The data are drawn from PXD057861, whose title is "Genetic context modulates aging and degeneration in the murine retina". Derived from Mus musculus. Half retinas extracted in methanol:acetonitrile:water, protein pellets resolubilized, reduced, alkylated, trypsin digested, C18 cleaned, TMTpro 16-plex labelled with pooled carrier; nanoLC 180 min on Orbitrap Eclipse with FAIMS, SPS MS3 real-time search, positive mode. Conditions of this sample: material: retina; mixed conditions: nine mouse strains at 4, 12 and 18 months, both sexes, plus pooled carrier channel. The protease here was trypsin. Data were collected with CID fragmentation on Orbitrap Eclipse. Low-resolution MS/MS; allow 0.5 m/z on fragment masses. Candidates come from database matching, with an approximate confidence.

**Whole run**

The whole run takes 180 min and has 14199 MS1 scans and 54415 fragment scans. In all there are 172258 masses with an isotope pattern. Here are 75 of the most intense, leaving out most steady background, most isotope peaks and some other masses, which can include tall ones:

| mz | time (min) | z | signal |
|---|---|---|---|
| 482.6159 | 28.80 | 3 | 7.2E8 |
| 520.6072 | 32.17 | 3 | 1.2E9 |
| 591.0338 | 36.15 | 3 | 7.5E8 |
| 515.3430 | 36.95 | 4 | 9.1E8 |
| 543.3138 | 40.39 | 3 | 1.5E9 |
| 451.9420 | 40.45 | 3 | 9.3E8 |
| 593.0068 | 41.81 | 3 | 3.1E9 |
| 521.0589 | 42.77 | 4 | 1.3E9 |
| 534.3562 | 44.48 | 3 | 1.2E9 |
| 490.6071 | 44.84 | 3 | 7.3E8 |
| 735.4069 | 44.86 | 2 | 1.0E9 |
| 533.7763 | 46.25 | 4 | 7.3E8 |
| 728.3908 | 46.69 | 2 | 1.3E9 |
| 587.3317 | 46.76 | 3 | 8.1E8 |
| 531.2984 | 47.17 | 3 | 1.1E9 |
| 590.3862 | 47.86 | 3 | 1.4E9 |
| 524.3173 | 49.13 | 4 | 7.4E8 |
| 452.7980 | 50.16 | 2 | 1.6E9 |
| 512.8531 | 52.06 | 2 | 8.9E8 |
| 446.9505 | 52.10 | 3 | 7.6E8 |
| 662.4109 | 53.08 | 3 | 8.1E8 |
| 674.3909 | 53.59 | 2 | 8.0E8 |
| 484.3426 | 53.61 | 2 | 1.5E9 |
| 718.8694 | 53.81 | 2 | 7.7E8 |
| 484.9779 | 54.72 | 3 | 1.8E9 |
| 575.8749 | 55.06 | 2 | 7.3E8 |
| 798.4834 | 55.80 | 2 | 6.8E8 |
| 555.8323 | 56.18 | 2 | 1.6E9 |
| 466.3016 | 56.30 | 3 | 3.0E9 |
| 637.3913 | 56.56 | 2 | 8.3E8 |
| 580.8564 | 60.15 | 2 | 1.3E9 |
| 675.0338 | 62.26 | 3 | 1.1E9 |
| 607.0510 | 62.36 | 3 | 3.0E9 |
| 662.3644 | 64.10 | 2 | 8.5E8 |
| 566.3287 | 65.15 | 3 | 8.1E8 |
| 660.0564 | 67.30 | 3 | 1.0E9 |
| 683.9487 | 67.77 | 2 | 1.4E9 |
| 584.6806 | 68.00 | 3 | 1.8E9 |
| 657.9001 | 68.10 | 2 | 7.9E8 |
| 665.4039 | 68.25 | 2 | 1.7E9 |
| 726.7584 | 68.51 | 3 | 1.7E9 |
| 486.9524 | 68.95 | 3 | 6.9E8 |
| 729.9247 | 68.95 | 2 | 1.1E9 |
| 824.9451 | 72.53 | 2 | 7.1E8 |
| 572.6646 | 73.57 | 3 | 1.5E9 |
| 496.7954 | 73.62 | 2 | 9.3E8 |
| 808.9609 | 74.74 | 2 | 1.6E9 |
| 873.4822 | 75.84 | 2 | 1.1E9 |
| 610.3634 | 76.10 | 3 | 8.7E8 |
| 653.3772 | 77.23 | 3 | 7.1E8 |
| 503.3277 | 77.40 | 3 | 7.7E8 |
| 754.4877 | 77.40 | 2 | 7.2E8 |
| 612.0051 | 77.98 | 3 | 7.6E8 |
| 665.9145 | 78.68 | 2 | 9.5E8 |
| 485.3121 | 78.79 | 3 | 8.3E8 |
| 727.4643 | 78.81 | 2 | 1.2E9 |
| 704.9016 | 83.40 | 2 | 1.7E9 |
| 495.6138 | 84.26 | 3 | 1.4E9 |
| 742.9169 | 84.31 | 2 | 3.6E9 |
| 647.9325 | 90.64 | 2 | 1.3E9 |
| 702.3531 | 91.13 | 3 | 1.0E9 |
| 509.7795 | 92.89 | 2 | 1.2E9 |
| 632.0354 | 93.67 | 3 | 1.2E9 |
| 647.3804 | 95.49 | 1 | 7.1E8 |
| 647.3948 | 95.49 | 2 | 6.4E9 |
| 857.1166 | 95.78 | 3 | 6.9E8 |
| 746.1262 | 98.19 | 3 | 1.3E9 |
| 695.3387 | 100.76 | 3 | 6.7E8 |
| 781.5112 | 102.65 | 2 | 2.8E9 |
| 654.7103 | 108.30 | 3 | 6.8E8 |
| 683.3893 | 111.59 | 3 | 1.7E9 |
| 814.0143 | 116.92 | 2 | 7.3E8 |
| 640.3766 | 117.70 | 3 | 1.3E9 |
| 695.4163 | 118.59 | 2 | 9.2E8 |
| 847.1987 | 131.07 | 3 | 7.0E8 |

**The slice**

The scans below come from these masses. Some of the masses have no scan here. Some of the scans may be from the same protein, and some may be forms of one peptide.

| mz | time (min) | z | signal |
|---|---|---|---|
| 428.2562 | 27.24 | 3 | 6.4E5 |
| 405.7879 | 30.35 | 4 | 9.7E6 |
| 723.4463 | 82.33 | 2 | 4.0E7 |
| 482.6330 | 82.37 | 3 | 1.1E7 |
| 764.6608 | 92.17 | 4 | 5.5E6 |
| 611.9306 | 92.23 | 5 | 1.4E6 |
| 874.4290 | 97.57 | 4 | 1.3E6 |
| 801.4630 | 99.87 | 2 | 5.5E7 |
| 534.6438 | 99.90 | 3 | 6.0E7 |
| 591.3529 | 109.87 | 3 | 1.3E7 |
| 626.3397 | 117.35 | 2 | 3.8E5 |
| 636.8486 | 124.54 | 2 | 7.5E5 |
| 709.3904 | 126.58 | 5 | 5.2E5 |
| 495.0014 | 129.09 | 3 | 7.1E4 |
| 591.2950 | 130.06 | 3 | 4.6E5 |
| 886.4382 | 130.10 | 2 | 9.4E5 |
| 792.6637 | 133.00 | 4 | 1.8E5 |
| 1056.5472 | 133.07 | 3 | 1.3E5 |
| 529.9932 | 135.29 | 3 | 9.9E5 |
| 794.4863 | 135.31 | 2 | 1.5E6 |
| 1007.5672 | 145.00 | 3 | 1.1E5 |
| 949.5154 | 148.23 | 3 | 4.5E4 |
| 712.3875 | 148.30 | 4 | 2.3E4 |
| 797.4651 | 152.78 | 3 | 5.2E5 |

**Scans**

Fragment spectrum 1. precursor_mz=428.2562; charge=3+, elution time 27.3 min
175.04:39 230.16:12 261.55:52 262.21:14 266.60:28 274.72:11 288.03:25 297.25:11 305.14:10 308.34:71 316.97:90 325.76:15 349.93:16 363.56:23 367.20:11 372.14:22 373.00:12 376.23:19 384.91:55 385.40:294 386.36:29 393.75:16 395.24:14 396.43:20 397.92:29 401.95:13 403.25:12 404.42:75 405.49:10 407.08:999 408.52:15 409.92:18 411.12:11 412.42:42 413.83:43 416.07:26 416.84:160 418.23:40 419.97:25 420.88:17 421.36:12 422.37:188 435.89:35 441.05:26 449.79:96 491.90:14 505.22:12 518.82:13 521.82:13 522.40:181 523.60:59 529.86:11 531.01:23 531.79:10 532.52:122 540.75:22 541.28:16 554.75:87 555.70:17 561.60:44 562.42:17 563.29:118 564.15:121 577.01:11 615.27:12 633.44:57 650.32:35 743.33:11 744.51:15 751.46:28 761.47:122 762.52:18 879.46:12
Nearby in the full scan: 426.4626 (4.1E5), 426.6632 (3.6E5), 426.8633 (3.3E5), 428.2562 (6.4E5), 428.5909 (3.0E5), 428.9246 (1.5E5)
Fragment annotation: y3+ 385.40, y3+ isotope 386.36, b1+ 404.42, b1+ isotope 405.49, precursor-H2O+++ 422.37, b5++ 449.79, y4+ 522.40, y4+ isotope 523.60, b2+ 532.52, b7++ 554.75, b3+ 633.44, y5+ 650.32, y6+ 751.46, b4+ 761.47, b4+ isotope 762.52
Best candidate: (tmtpro)-VQTQHPIR (confident, 99%)

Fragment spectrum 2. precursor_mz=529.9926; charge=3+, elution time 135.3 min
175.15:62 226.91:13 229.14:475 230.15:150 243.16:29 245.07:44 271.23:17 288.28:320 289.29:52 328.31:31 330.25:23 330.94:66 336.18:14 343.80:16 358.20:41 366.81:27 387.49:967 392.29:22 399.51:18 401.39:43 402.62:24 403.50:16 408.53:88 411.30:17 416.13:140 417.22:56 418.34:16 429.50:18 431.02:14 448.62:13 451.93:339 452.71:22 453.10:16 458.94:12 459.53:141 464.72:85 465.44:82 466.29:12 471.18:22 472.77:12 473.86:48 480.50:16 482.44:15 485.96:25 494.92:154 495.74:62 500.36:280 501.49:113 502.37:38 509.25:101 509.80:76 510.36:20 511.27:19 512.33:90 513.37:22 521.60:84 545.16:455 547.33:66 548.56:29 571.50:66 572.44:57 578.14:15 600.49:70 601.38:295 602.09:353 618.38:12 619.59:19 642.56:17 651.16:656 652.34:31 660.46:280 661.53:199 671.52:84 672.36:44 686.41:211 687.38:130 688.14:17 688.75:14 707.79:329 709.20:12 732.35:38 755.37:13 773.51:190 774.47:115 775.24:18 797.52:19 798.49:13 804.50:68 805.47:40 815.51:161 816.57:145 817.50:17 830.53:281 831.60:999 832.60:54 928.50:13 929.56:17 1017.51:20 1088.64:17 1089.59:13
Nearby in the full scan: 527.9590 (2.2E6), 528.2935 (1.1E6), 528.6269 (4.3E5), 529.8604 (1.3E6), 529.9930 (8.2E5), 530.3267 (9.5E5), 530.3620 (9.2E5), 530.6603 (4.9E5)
Fragment annotation: y1+ 175.15, y2+ 288.28, y3+ or b4++ 387.49, y7++ 408.53, b5++ 451.93, y8++ 464.72, y4+ 500.36, y4+ isotope 501.49, b6++ 509.25, y9-H2O++ 512.33, y9++ 521.60, b7++ 545.16, b2+ 547.33, y5+ 571.50, b8++ 601.38, b9++ 651.16, b3+ 660.46, y6+ 686.41, b10++ 707.79, b4+ 773.51, b4+ isotope 774.47, y7+ 815.51, b6+ 1017.51
Best candidate: (tmtpro)-IELLEDALVLR (confident, 99%)

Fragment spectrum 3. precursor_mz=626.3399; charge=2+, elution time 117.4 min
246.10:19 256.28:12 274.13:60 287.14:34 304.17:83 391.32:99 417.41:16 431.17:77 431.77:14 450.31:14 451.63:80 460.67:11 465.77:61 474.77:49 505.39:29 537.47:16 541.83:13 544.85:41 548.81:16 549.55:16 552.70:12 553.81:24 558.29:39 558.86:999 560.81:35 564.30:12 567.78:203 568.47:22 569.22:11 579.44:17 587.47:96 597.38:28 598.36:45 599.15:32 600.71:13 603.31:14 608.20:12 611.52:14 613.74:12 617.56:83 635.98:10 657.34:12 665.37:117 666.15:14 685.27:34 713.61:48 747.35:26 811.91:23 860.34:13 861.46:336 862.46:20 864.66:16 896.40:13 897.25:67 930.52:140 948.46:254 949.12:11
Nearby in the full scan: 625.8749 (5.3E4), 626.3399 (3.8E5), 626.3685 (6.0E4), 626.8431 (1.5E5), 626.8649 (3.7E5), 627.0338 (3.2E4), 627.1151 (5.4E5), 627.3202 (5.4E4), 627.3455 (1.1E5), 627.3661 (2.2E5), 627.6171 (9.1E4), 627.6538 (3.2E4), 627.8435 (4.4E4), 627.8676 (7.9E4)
Fragment annotation: y2-NH3+ 287.14, y2+ 304.17, y3+ 391.32, b2+ 505.39, y5+ 587.47, precursor-H2O++ 617.56, b3+ 665.37, y6+ 747.35, b5+ 861.46, b5+ isotope 862.46, b6-H2O+ 930.52, b6+ 948.46
Best candidate: (tmtpro)-SLC(cam)PVSWV (confident, 98%)

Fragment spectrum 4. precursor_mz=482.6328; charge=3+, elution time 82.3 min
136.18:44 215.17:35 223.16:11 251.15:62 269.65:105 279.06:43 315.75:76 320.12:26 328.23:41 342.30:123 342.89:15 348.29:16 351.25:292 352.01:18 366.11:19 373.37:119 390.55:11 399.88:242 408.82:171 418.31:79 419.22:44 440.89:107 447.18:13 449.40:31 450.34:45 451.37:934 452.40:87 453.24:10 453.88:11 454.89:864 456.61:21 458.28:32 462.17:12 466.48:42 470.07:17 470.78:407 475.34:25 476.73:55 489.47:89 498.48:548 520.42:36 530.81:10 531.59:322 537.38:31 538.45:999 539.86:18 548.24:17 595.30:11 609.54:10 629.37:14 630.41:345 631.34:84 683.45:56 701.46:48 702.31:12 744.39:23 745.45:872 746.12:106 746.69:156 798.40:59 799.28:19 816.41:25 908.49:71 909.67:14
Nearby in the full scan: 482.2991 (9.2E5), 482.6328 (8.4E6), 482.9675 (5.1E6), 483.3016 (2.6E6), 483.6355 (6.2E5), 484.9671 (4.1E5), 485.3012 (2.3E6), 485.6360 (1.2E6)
Fragment annotation: immonium Y 136.18, y2++ 269.65, y3++ 351.25, b4++ 373.37, y4-H2O++ 399.88, y4++ 408.82, b1+ 418.31, y5-H2O++ 449.40, y1+ 451.37, y1+ isotope 452.40, b5++ 454.89, y5++ 458.28, precursor-H2O+++ 476.73, b6-H2O++ 489.47, b6++ 498.48, y2-H2O+ 520.42, b2+ 531.59, y2+ 538.45, b3+ 630.41, b3+ isotope 631.34, y3-H2O+ 683.45, y3+ 701.46, y3+ isotope 702.31, b4+ 745.45, y4-H2O+ 798.40, y4-H2O+ isotope 799.28, y4+ 816.41, b5+ 908.49, b5+ isotope 909.67
Best candidate: (tmtpro)-ILVDYSK(tmtpro) (confident, 99%)

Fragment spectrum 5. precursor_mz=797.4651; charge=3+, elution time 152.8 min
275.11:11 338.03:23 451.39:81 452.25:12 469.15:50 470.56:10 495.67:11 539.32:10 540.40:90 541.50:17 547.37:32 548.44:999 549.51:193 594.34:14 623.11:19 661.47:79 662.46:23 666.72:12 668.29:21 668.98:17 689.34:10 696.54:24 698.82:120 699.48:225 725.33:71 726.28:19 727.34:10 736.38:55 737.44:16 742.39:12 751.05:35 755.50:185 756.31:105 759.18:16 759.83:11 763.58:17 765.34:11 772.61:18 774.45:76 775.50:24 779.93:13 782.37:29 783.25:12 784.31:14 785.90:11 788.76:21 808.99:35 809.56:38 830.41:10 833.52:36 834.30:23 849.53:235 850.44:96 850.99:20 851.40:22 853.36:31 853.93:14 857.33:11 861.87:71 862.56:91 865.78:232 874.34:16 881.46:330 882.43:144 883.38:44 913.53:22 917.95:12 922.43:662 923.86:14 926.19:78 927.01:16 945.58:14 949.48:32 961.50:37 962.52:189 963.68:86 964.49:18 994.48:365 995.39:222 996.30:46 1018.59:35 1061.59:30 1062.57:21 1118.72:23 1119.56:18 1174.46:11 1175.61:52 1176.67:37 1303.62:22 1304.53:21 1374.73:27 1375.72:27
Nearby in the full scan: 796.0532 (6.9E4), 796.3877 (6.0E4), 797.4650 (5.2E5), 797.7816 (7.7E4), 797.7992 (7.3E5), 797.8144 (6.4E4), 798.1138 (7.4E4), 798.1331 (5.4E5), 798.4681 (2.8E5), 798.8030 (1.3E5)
Fragment annotation: y1+ 451.39, y1+ isotope 452.25, y2+ 548.44, y2+ isotope 549.51, y3+ 661.47, y3+ isotope 662.46, y10++ 698.82, b13++ or b5+ 865.78, b14++ 922.43, y6+ 962.52, y6+ isotope 963.68, b6+ 994.48, b6+ isotope 995.39
Best candidate: (tmtpro)-NFSVLEVSFTTVTIPK(tmtpro) (leaning, 65%)

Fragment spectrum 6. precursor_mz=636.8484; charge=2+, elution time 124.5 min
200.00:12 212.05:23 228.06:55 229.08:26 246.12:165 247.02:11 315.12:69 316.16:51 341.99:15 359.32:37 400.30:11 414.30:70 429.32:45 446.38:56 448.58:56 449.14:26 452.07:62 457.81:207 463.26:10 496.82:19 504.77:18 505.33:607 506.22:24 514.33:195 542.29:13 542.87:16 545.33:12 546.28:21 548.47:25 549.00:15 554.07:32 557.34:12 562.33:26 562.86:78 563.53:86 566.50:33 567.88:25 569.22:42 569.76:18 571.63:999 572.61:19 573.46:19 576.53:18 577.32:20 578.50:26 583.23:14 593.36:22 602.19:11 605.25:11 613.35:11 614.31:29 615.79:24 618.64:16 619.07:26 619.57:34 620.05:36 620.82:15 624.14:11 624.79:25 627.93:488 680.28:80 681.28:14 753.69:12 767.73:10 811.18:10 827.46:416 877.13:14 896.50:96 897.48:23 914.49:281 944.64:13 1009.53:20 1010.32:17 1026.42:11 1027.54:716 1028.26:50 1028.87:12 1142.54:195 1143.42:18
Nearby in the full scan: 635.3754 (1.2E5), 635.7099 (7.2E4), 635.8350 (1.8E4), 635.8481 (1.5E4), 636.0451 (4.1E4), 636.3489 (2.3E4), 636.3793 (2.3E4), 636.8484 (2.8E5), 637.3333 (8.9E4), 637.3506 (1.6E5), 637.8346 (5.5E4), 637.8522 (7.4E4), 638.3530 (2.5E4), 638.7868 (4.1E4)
Fragment annotation: y2-H2O+ 228.06, y2+ 246.12, y3+ 359.32, y4-NH3+ 429.32, y4+ 446.38, b2-H2O+ 548.47, b2+ 566.50, y5+ 593.36, precursor-H2O++ 627.93, b3+ 680.28, b3+ isotope 681.28, b4+ 827.46, b5-H2O+ 896.50, b5+ 914.49, b6-H2O+ 1009.53, b6+ 1027.54
Best candidate: (tmtpro)-FNNFSLNL (confident, 99%)

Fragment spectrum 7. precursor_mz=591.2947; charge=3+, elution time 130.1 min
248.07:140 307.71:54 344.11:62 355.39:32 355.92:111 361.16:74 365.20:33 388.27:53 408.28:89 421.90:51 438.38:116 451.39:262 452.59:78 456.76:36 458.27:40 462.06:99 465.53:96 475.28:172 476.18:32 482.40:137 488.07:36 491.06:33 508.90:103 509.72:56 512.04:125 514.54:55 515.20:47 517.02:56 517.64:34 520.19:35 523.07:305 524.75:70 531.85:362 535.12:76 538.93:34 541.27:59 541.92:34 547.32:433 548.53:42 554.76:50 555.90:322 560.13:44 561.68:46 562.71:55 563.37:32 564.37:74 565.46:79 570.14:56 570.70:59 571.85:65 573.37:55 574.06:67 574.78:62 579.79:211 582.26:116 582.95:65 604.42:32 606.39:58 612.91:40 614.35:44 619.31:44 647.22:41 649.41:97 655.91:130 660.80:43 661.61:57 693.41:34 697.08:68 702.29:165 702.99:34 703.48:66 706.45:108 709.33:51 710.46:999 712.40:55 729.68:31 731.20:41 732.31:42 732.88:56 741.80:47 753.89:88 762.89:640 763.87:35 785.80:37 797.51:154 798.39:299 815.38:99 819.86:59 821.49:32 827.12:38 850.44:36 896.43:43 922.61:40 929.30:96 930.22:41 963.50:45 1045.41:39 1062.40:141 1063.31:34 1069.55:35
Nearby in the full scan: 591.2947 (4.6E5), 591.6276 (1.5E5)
Fragment annotation: y2+ 248.07, b3++ 355.92, y3+ 361.16, y4+ 475.28, y4+ isotope 476.18, b2+ 547.32, b8++ 649.41, b9++ 706.45, b3+ 710.46, b10-H2O++ 753.89, b10++ 762.89, y7+ 850.44, b5+ 922.61, y9+ 1062.40, y9+ isotope 1063.31, b6+ 1069.55
Best candidate: (tmtpro)-ELYPDFDLNLND (confident, 99%)

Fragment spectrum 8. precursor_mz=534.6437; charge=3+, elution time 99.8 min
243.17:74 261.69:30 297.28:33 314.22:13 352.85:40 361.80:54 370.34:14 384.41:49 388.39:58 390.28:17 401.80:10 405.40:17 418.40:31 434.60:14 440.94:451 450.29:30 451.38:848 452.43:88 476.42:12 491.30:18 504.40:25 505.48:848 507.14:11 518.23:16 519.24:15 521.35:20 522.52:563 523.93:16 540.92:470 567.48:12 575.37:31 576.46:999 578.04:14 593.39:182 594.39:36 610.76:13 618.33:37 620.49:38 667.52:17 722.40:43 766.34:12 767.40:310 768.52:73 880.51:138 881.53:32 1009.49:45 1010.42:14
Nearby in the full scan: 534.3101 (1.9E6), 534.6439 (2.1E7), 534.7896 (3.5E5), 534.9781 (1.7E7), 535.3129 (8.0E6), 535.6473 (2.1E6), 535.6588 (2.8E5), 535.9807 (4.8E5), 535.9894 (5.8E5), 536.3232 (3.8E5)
Fragment annotation: y2++ 261.69, y3++ 297.28, y4-H2O++ 352.85, y4++ 361.80, y5++ 418.40, b4++ 440.94, y1+ 451.38, y1+ isotope 452.43, y2-H2O+ 504.40, b5++ 505.48, y2+ 522.52, b6++ 540.92, y3-H2O+ 575.37, b7++ 576.46, y3+ 593.39, y3+ isotope 594.39, b2+ 620.49, y4+ 722.40, b3+ 767.40, b3+ isotope 768.52, b4+ 880.51, b4+ isotope 881.53, b5+ 1009.49, b5+ isotope 1010.42
Best candidate: (tmtpro)-EWFLEAAK(tmtpro) (confident, 99%)

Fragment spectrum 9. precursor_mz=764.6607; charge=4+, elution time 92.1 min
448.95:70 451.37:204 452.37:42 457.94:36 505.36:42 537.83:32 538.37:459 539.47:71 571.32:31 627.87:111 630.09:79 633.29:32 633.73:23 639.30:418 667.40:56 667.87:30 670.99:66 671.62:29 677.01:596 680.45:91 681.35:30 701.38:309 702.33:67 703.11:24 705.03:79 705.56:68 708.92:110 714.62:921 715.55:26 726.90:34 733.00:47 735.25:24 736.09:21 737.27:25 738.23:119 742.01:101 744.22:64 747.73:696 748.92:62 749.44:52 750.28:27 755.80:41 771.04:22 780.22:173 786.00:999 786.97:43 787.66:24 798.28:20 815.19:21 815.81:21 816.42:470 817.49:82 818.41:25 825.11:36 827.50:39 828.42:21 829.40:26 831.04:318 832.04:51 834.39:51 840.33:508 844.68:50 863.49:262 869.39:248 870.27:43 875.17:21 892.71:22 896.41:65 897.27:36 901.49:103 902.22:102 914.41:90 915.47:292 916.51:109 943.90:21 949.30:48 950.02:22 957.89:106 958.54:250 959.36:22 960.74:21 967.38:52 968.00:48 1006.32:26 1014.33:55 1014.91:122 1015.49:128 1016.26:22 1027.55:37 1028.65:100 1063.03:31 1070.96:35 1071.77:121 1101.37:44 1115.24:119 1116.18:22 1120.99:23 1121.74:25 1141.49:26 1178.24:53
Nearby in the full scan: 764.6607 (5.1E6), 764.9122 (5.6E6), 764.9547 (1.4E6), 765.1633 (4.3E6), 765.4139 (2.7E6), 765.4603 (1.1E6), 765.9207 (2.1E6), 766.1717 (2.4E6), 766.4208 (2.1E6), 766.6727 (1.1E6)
Relative to scan 4, this peptide measures about 1609.74 Da heavier. Shared peaks include that scan's y1+, y2+, y3+ and y4+.
Fragment annotation: y1+ 451.37, y2+ 538.37, y2+ isotope 539.47, b8++ 627.87, y14+++ or b14+++ 639.30, b15+++ or y15+++ 677.01, b3+ 680.45, b3+ isotope 681.35, y3+ 701.38, y3+ isotope 702.33, b16+++ or y16+++ 714.62, b17+++ 747.73, b18+++ 786.00, y4+ 816.42, y4+ isotope 817.49, b4+ 827.50, b4+ isotope 828.42, y19+++ 831.04, b19+++ 840.33, b5-H2O+ 896.41, b5-H2O+ isotope 897.27, y13++ 901.49, b5+ 914.41, y5+ 915.47, y5+ isotope 916.51, b14++ or y14++ 957.89, y15++ 1015.49, b6+ 1027.55, y6+ 1028.65, y16++ 1071.77, y17++ 1115.24, b7+ 1141.49
Best candidate: (tmtpro)-FNNFSLNLNTNHGHILVDYSK(tmtpro) (confident, 99%)

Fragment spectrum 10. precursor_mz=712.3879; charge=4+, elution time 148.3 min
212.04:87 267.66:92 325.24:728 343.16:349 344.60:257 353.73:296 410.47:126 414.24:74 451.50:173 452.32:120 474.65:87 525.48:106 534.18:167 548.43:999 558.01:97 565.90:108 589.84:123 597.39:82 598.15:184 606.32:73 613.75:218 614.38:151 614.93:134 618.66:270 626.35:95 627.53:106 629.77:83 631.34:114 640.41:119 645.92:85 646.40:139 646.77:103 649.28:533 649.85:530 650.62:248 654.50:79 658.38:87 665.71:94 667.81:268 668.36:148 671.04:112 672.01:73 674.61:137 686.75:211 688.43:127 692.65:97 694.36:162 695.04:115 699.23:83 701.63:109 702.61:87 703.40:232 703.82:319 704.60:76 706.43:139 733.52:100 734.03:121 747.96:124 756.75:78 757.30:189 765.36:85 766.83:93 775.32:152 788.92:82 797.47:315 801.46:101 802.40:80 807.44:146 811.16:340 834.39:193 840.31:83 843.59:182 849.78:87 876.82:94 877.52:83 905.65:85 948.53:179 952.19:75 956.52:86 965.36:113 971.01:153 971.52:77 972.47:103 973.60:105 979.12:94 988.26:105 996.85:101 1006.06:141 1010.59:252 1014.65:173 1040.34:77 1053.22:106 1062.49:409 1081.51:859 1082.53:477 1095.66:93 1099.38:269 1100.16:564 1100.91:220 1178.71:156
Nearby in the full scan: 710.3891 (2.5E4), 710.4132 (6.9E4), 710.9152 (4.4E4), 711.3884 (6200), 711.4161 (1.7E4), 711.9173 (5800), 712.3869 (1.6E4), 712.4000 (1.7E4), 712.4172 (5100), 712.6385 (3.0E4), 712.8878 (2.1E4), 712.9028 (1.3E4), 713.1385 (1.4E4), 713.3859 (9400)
Fragment annotation: y3++ 325.24, b7++ 548.43, b3+ 646.40, y3+ 649.28, y10++ 667.81, y4-H2O+ 688.43, b4+ 703.40, y4+ 706.43, b11++ 756.75, y12++ 775.32, b12-H2O++ 797.47, y13++ 811.16, b5+ 834.39, b6+ 948.53, b15++ 971.01, b16++ 1014.65, b7+ 1095.66
Best candidate: (tmtpro)-LLDGMNFMAQSVSELSLGPTK(tmtpro) (confident, 99%)

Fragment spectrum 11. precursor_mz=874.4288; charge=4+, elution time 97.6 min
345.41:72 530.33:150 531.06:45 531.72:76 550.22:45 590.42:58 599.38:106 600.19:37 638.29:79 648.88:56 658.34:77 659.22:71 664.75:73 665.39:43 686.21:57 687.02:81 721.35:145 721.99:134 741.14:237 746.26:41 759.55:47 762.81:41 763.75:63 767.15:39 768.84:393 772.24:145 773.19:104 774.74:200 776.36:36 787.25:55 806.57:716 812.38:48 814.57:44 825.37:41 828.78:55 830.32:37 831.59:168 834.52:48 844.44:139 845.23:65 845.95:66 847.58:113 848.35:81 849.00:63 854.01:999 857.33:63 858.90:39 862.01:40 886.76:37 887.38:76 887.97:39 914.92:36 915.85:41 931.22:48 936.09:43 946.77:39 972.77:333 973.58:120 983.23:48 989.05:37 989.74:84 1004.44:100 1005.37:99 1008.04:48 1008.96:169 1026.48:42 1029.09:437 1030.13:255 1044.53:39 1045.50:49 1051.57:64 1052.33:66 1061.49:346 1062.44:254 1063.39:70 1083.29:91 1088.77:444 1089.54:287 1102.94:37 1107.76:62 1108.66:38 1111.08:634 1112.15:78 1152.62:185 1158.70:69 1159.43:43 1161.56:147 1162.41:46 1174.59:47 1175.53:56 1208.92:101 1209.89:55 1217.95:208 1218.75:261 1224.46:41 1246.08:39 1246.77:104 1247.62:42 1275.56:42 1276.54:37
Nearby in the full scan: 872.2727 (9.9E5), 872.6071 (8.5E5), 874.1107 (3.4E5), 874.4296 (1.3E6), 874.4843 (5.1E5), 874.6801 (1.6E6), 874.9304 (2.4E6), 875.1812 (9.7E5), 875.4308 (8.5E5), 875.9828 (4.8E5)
Fragment annotation: y5+ 530.33, b9++ 599.38, y6+ 658.34, b11++ 721.35, b12++ 772.24, y8+ 844.44, b16++ 972.77, y9+ 1004.44, b17++ 1029.09, y10+ 1061.49, y10+ isotope 1062.44, b19++ 1161.56, y11+ 1174.59, b20++ 1217.95, y12+ 1275.56, y12+ isotope 1276.54
Best candidate: (tmtpro)-VASGNDHLVMLTNDGDLYTLGC(cam)GEQGQLGR (confident, 99%)

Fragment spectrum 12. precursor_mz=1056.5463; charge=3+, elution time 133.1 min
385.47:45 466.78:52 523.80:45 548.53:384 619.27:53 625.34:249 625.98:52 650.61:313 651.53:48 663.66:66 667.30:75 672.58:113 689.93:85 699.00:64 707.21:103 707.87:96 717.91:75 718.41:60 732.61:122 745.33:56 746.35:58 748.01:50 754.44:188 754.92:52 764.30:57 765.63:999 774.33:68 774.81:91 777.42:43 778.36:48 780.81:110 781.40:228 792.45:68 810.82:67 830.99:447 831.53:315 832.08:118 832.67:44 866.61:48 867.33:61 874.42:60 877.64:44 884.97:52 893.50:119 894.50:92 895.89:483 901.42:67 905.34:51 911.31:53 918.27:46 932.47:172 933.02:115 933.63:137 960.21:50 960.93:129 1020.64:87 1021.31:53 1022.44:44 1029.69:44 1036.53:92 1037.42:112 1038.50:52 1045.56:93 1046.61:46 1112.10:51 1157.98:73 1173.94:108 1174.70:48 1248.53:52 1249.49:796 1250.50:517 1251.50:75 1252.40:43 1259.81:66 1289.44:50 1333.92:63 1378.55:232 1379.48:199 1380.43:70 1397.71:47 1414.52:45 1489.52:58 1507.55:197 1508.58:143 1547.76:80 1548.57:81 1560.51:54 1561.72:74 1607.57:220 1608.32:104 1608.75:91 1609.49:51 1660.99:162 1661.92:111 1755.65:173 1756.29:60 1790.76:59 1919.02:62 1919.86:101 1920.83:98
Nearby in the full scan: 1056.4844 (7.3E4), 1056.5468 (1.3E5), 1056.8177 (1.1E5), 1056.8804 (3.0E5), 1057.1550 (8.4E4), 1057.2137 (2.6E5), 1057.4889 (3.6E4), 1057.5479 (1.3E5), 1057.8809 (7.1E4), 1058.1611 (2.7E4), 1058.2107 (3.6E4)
Fragment annotation: y2+ 548.53, b4+ 619.27, y9++ 625.34, y10++ 689.93, b5+ 732.61, y11++ 754.44, b12-H2O++ 765.63, b12++ 774.81, y4+ 778.36, y12++ 810.82, b13++ 830.99, y5+ 893.50, b14++ 895.89, y14++ 918.27, b7+ 932.47, b15++ 960.21, y7-NH3+ 1020.64, y7+ 1037.42, y7+ isotope 1038.50, b8+ 1045.56, b8+ isotope 1046.61, b9+ 1173.94, y9+ 1249.49, y9+ isotope 1250.50, b10+ 1333.92, y10+ 1378.55, y10+ isotope 1379.48, y11+ 1507.55, y11+ isotope 1508.58, b12+ 1547.76, b12+ isotope 1548.57, b13+ 1660.99, b13+ isotope 1661.92, b15+ 1919.02
Best candidate: (tmtpro)-TGGVLSLIQC(cam)TLIEEPDGSDDDPK(tmtpro) (confident, 99%)

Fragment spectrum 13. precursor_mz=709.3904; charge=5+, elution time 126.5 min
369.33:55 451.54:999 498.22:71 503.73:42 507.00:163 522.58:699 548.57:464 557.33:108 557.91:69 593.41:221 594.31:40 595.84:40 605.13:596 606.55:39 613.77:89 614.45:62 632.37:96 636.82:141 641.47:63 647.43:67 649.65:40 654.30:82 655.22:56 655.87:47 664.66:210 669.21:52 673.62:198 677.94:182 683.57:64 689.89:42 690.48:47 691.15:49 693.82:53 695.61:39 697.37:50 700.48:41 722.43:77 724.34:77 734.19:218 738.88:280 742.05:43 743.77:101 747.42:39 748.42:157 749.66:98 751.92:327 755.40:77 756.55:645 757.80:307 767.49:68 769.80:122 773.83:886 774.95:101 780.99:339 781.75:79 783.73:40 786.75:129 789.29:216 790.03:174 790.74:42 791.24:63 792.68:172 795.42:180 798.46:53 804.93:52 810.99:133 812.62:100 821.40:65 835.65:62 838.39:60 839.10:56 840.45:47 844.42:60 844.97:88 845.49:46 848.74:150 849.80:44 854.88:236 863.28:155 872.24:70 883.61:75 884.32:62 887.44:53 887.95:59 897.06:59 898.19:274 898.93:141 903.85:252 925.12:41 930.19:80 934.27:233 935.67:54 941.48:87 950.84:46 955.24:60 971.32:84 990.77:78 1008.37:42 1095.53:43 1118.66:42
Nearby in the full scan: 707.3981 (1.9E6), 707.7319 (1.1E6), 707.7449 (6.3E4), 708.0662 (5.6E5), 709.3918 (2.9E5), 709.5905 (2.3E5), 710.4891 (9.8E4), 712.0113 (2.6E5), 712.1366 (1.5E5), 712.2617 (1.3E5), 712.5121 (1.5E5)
Compared with scan 8, the neutral mass is about 1941.01 Da heavier. Shared peaks include that scan's y1+, y2+ and y3+.
Fragment annotation: y1+ 451.54, y2+ 522.58, y3+ 593.41, y3+ isotope 594.31, b12-H2O++ 812.62, y5+ 835.65, b13-H2O++ 863.28, b5+ 883.61
Best candidate: (tmtpro)-TFTTQETITNAETAK(tmtpro)EWFLEAAK(tmtpro) (confident, 99%)

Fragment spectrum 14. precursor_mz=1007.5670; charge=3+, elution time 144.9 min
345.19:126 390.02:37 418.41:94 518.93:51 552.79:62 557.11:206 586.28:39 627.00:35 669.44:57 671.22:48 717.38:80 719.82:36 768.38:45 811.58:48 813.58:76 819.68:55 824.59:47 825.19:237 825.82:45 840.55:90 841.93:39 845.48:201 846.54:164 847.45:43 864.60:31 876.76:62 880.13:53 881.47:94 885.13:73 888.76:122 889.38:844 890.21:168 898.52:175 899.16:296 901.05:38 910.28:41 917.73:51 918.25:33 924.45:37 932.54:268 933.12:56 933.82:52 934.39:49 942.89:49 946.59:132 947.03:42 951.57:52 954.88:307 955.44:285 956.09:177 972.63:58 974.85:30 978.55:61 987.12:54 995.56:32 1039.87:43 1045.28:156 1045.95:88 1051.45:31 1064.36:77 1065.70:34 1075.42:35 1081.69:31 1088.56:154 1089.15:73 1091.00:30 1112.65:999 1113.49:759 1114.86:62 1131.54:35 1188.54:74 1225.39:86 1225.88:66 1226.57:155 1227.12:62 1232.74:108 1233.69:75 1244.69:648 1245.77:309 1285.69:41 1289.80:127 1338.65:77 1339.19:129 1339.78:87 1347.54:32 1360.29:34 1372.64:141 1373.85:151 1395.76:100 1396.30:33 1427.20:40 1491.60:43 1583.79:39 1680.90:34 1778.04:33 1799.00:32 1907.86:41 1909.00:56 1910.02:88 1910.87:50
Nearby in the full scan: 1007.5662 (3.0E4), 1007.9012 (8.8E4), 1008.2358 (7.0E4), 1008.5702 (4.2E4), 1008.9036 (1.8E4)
Fragment annotation: y3+ 345.19, b1+ 418.41, b2-H2O+ 586.28, b3+ 717.38, y8+ 813.58, b13++ 825.19, y16++ 840.55, b4+ 845.48, y17++ or b14-H2O++ 889.38, b14++ 898.52, y18++ 917.73, b5+ 932.54, b15++ 954.88, y21++ 1045.28, y22++ 1088.56, y11+ 1112.65, y11+ isotope 1113.49, b9-H2O+ 1226.57, b21++ 1232.74, b9+ 1244.69, b9+ isotope 1245.77, b23++ 1339.19, y13+ 1372.64, b24++ 1395.76, b15+ 1909.00
Best candidate: (tmtpro)-LWLQSPTGGPPPIFLPSDGQALVLGR (confident, 99%)

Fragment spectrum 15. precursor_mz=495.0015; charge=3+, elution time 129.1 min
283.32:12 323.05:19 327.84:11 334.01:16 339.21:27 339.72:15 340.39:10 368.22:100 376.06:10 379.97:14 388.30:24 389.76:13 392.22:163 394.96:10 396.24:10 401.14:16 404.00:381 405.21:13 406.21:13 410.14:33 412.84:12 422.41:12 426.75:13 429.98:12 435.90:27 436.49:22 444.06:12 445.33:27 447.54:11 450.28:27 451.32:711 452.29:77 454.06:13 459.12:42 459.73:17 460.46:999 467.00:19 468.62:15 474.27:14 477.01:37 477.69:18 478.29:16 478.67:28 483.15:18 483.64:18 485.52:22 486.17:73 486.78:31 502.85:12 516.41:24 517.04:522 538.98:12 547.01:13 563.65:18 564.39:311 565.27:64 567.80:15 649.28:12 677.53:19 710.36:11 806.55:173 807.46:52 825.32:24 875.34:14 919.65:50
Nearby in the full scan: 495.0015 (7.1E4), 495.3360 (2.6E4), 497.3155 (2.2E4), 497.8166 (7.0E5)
Fragment annotation: y3++ 339.21, b4++ 368.22, b5++ 404.00, y1+ 451.32, b6++ 460.46, y7++ 516.41, b7++ 517.04, y2+ 564.39, y2+ isotope 565.27, b5+ 806.55, b5+ isotope 807.46, b6+ 919.65
Best candidate: (tmtpro)-FVLAALLK(tmtpro) (confident, 98%)

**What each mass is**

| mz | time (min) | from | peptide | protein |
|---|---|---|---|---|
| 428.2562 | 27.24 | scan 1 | (tmtpro)-VQTQHPIR | Gpi |
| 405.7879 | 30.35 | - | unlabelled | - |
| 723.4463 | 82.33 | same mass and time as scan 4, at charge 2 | (tmtpro)-ILVDYSK(tmtpro) | Gpi |
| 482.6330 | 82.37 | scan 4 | (tmtpro)-ILVDYSK(tmtpro) | Gpi |
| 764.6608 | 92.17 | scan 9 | (tmtpro)-FNNFSLNLNTNHGHILVDYSK(tmtpro) | Gpi |
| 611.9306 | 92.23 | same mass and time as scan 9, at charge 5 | (tmtpro)-FNNFSLNLNTNHGHILVDYSK(tmtpro) | Gpi |
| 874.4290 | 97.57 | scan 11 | (tmtpro)-VASGNDHLVMLTNDGDLYTLGC(cam)GEQGQLGR | Rcc1 |
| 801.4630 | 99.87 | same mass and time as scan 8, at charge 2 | (tmtpro)-EWFLEAAK(tmtpro) | Gpi |
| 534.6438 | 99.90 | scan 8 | (tmtpro)-EWFLEAAK(tmtpro) | Gpi |
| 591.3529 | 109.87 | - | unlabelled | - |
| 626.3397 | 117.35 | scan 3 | (tmtpro)-SLC(cam)PVSWV | Cox6b1 |
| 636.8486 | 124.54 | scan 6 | (tmtpro)-FNNFSLNL | Gpi |
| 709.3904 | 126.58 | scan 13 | (tmtpro)-TFTTQETITNAETAK(tmtpro)EWFLEAAK(tmtpro) | Gpi |
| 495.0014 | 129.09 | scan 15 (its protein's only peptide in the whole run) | (tmtpro)-FVLAALLK(tmtpro) | Herc1 (rests on one peptide) |
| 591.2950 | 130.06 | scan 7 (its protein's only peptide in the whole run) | (tmtpro)-ELYPDFDLNLND | Swi5 (rests on one peptide) |
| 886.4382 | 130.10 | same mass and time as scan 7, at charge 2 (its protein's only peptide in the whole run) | (tmtpro)-ELYPDFDLNLND | Swi5 (rests on one peptide) |
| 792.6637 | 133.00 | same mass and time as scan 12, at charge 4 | (tmtpro)-TGGVLSLIQC(cam)TLIEEPDGSDDDPK(tmtpro) | Rasgrf2 |
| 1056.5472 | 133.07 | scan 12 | (tmtpro)-TGGVLSLIQC(cam)TLIEEPDGSDDDPK(tmtpro) | Rasgrf2 |
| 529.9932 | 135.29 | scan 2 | (tmtpro)-IELLEDALVLR | Snap47 |
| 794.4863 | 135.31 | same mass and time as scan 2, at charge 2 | (tmtpro)-IELLEDALVLR | Snap47 |
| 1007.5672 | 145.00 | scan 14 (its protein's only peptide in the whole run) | (tmtpro)-LWLQSPTGGPPPIFLPSDGQALVLGR | Pnkp (rests on one peptide) |
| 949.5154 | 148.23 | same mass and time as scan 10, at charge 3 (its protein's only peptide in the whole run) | (tmtpro)-LLDGMNFMAQSVSELSLGPTK(tmtpro) | Zfyve1 (rests on one peptide) |
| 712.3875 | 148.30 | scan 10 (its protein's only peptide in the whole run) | (tmtpro)-LLDGMNFMAQSVSELSLGPTK(tmtpro) | Zfyve1 (rests on one peptide) |
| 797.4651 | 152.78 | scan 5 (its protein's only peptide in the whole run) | (tmtpro)-NFSVLEVSFTTVTIPK(tmtpro) (uncertain) | Or6c1, if the peptide is right (rests on one peptide) |

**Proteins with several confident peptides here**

- Scans 1, 4, 6, 8, 9 and 13: 6 peptides of Glucose-6-phosphate isomerase (Gpi, P06745). These scans cover residues 37-57, 212-234 and 410-417 of its 558 residues.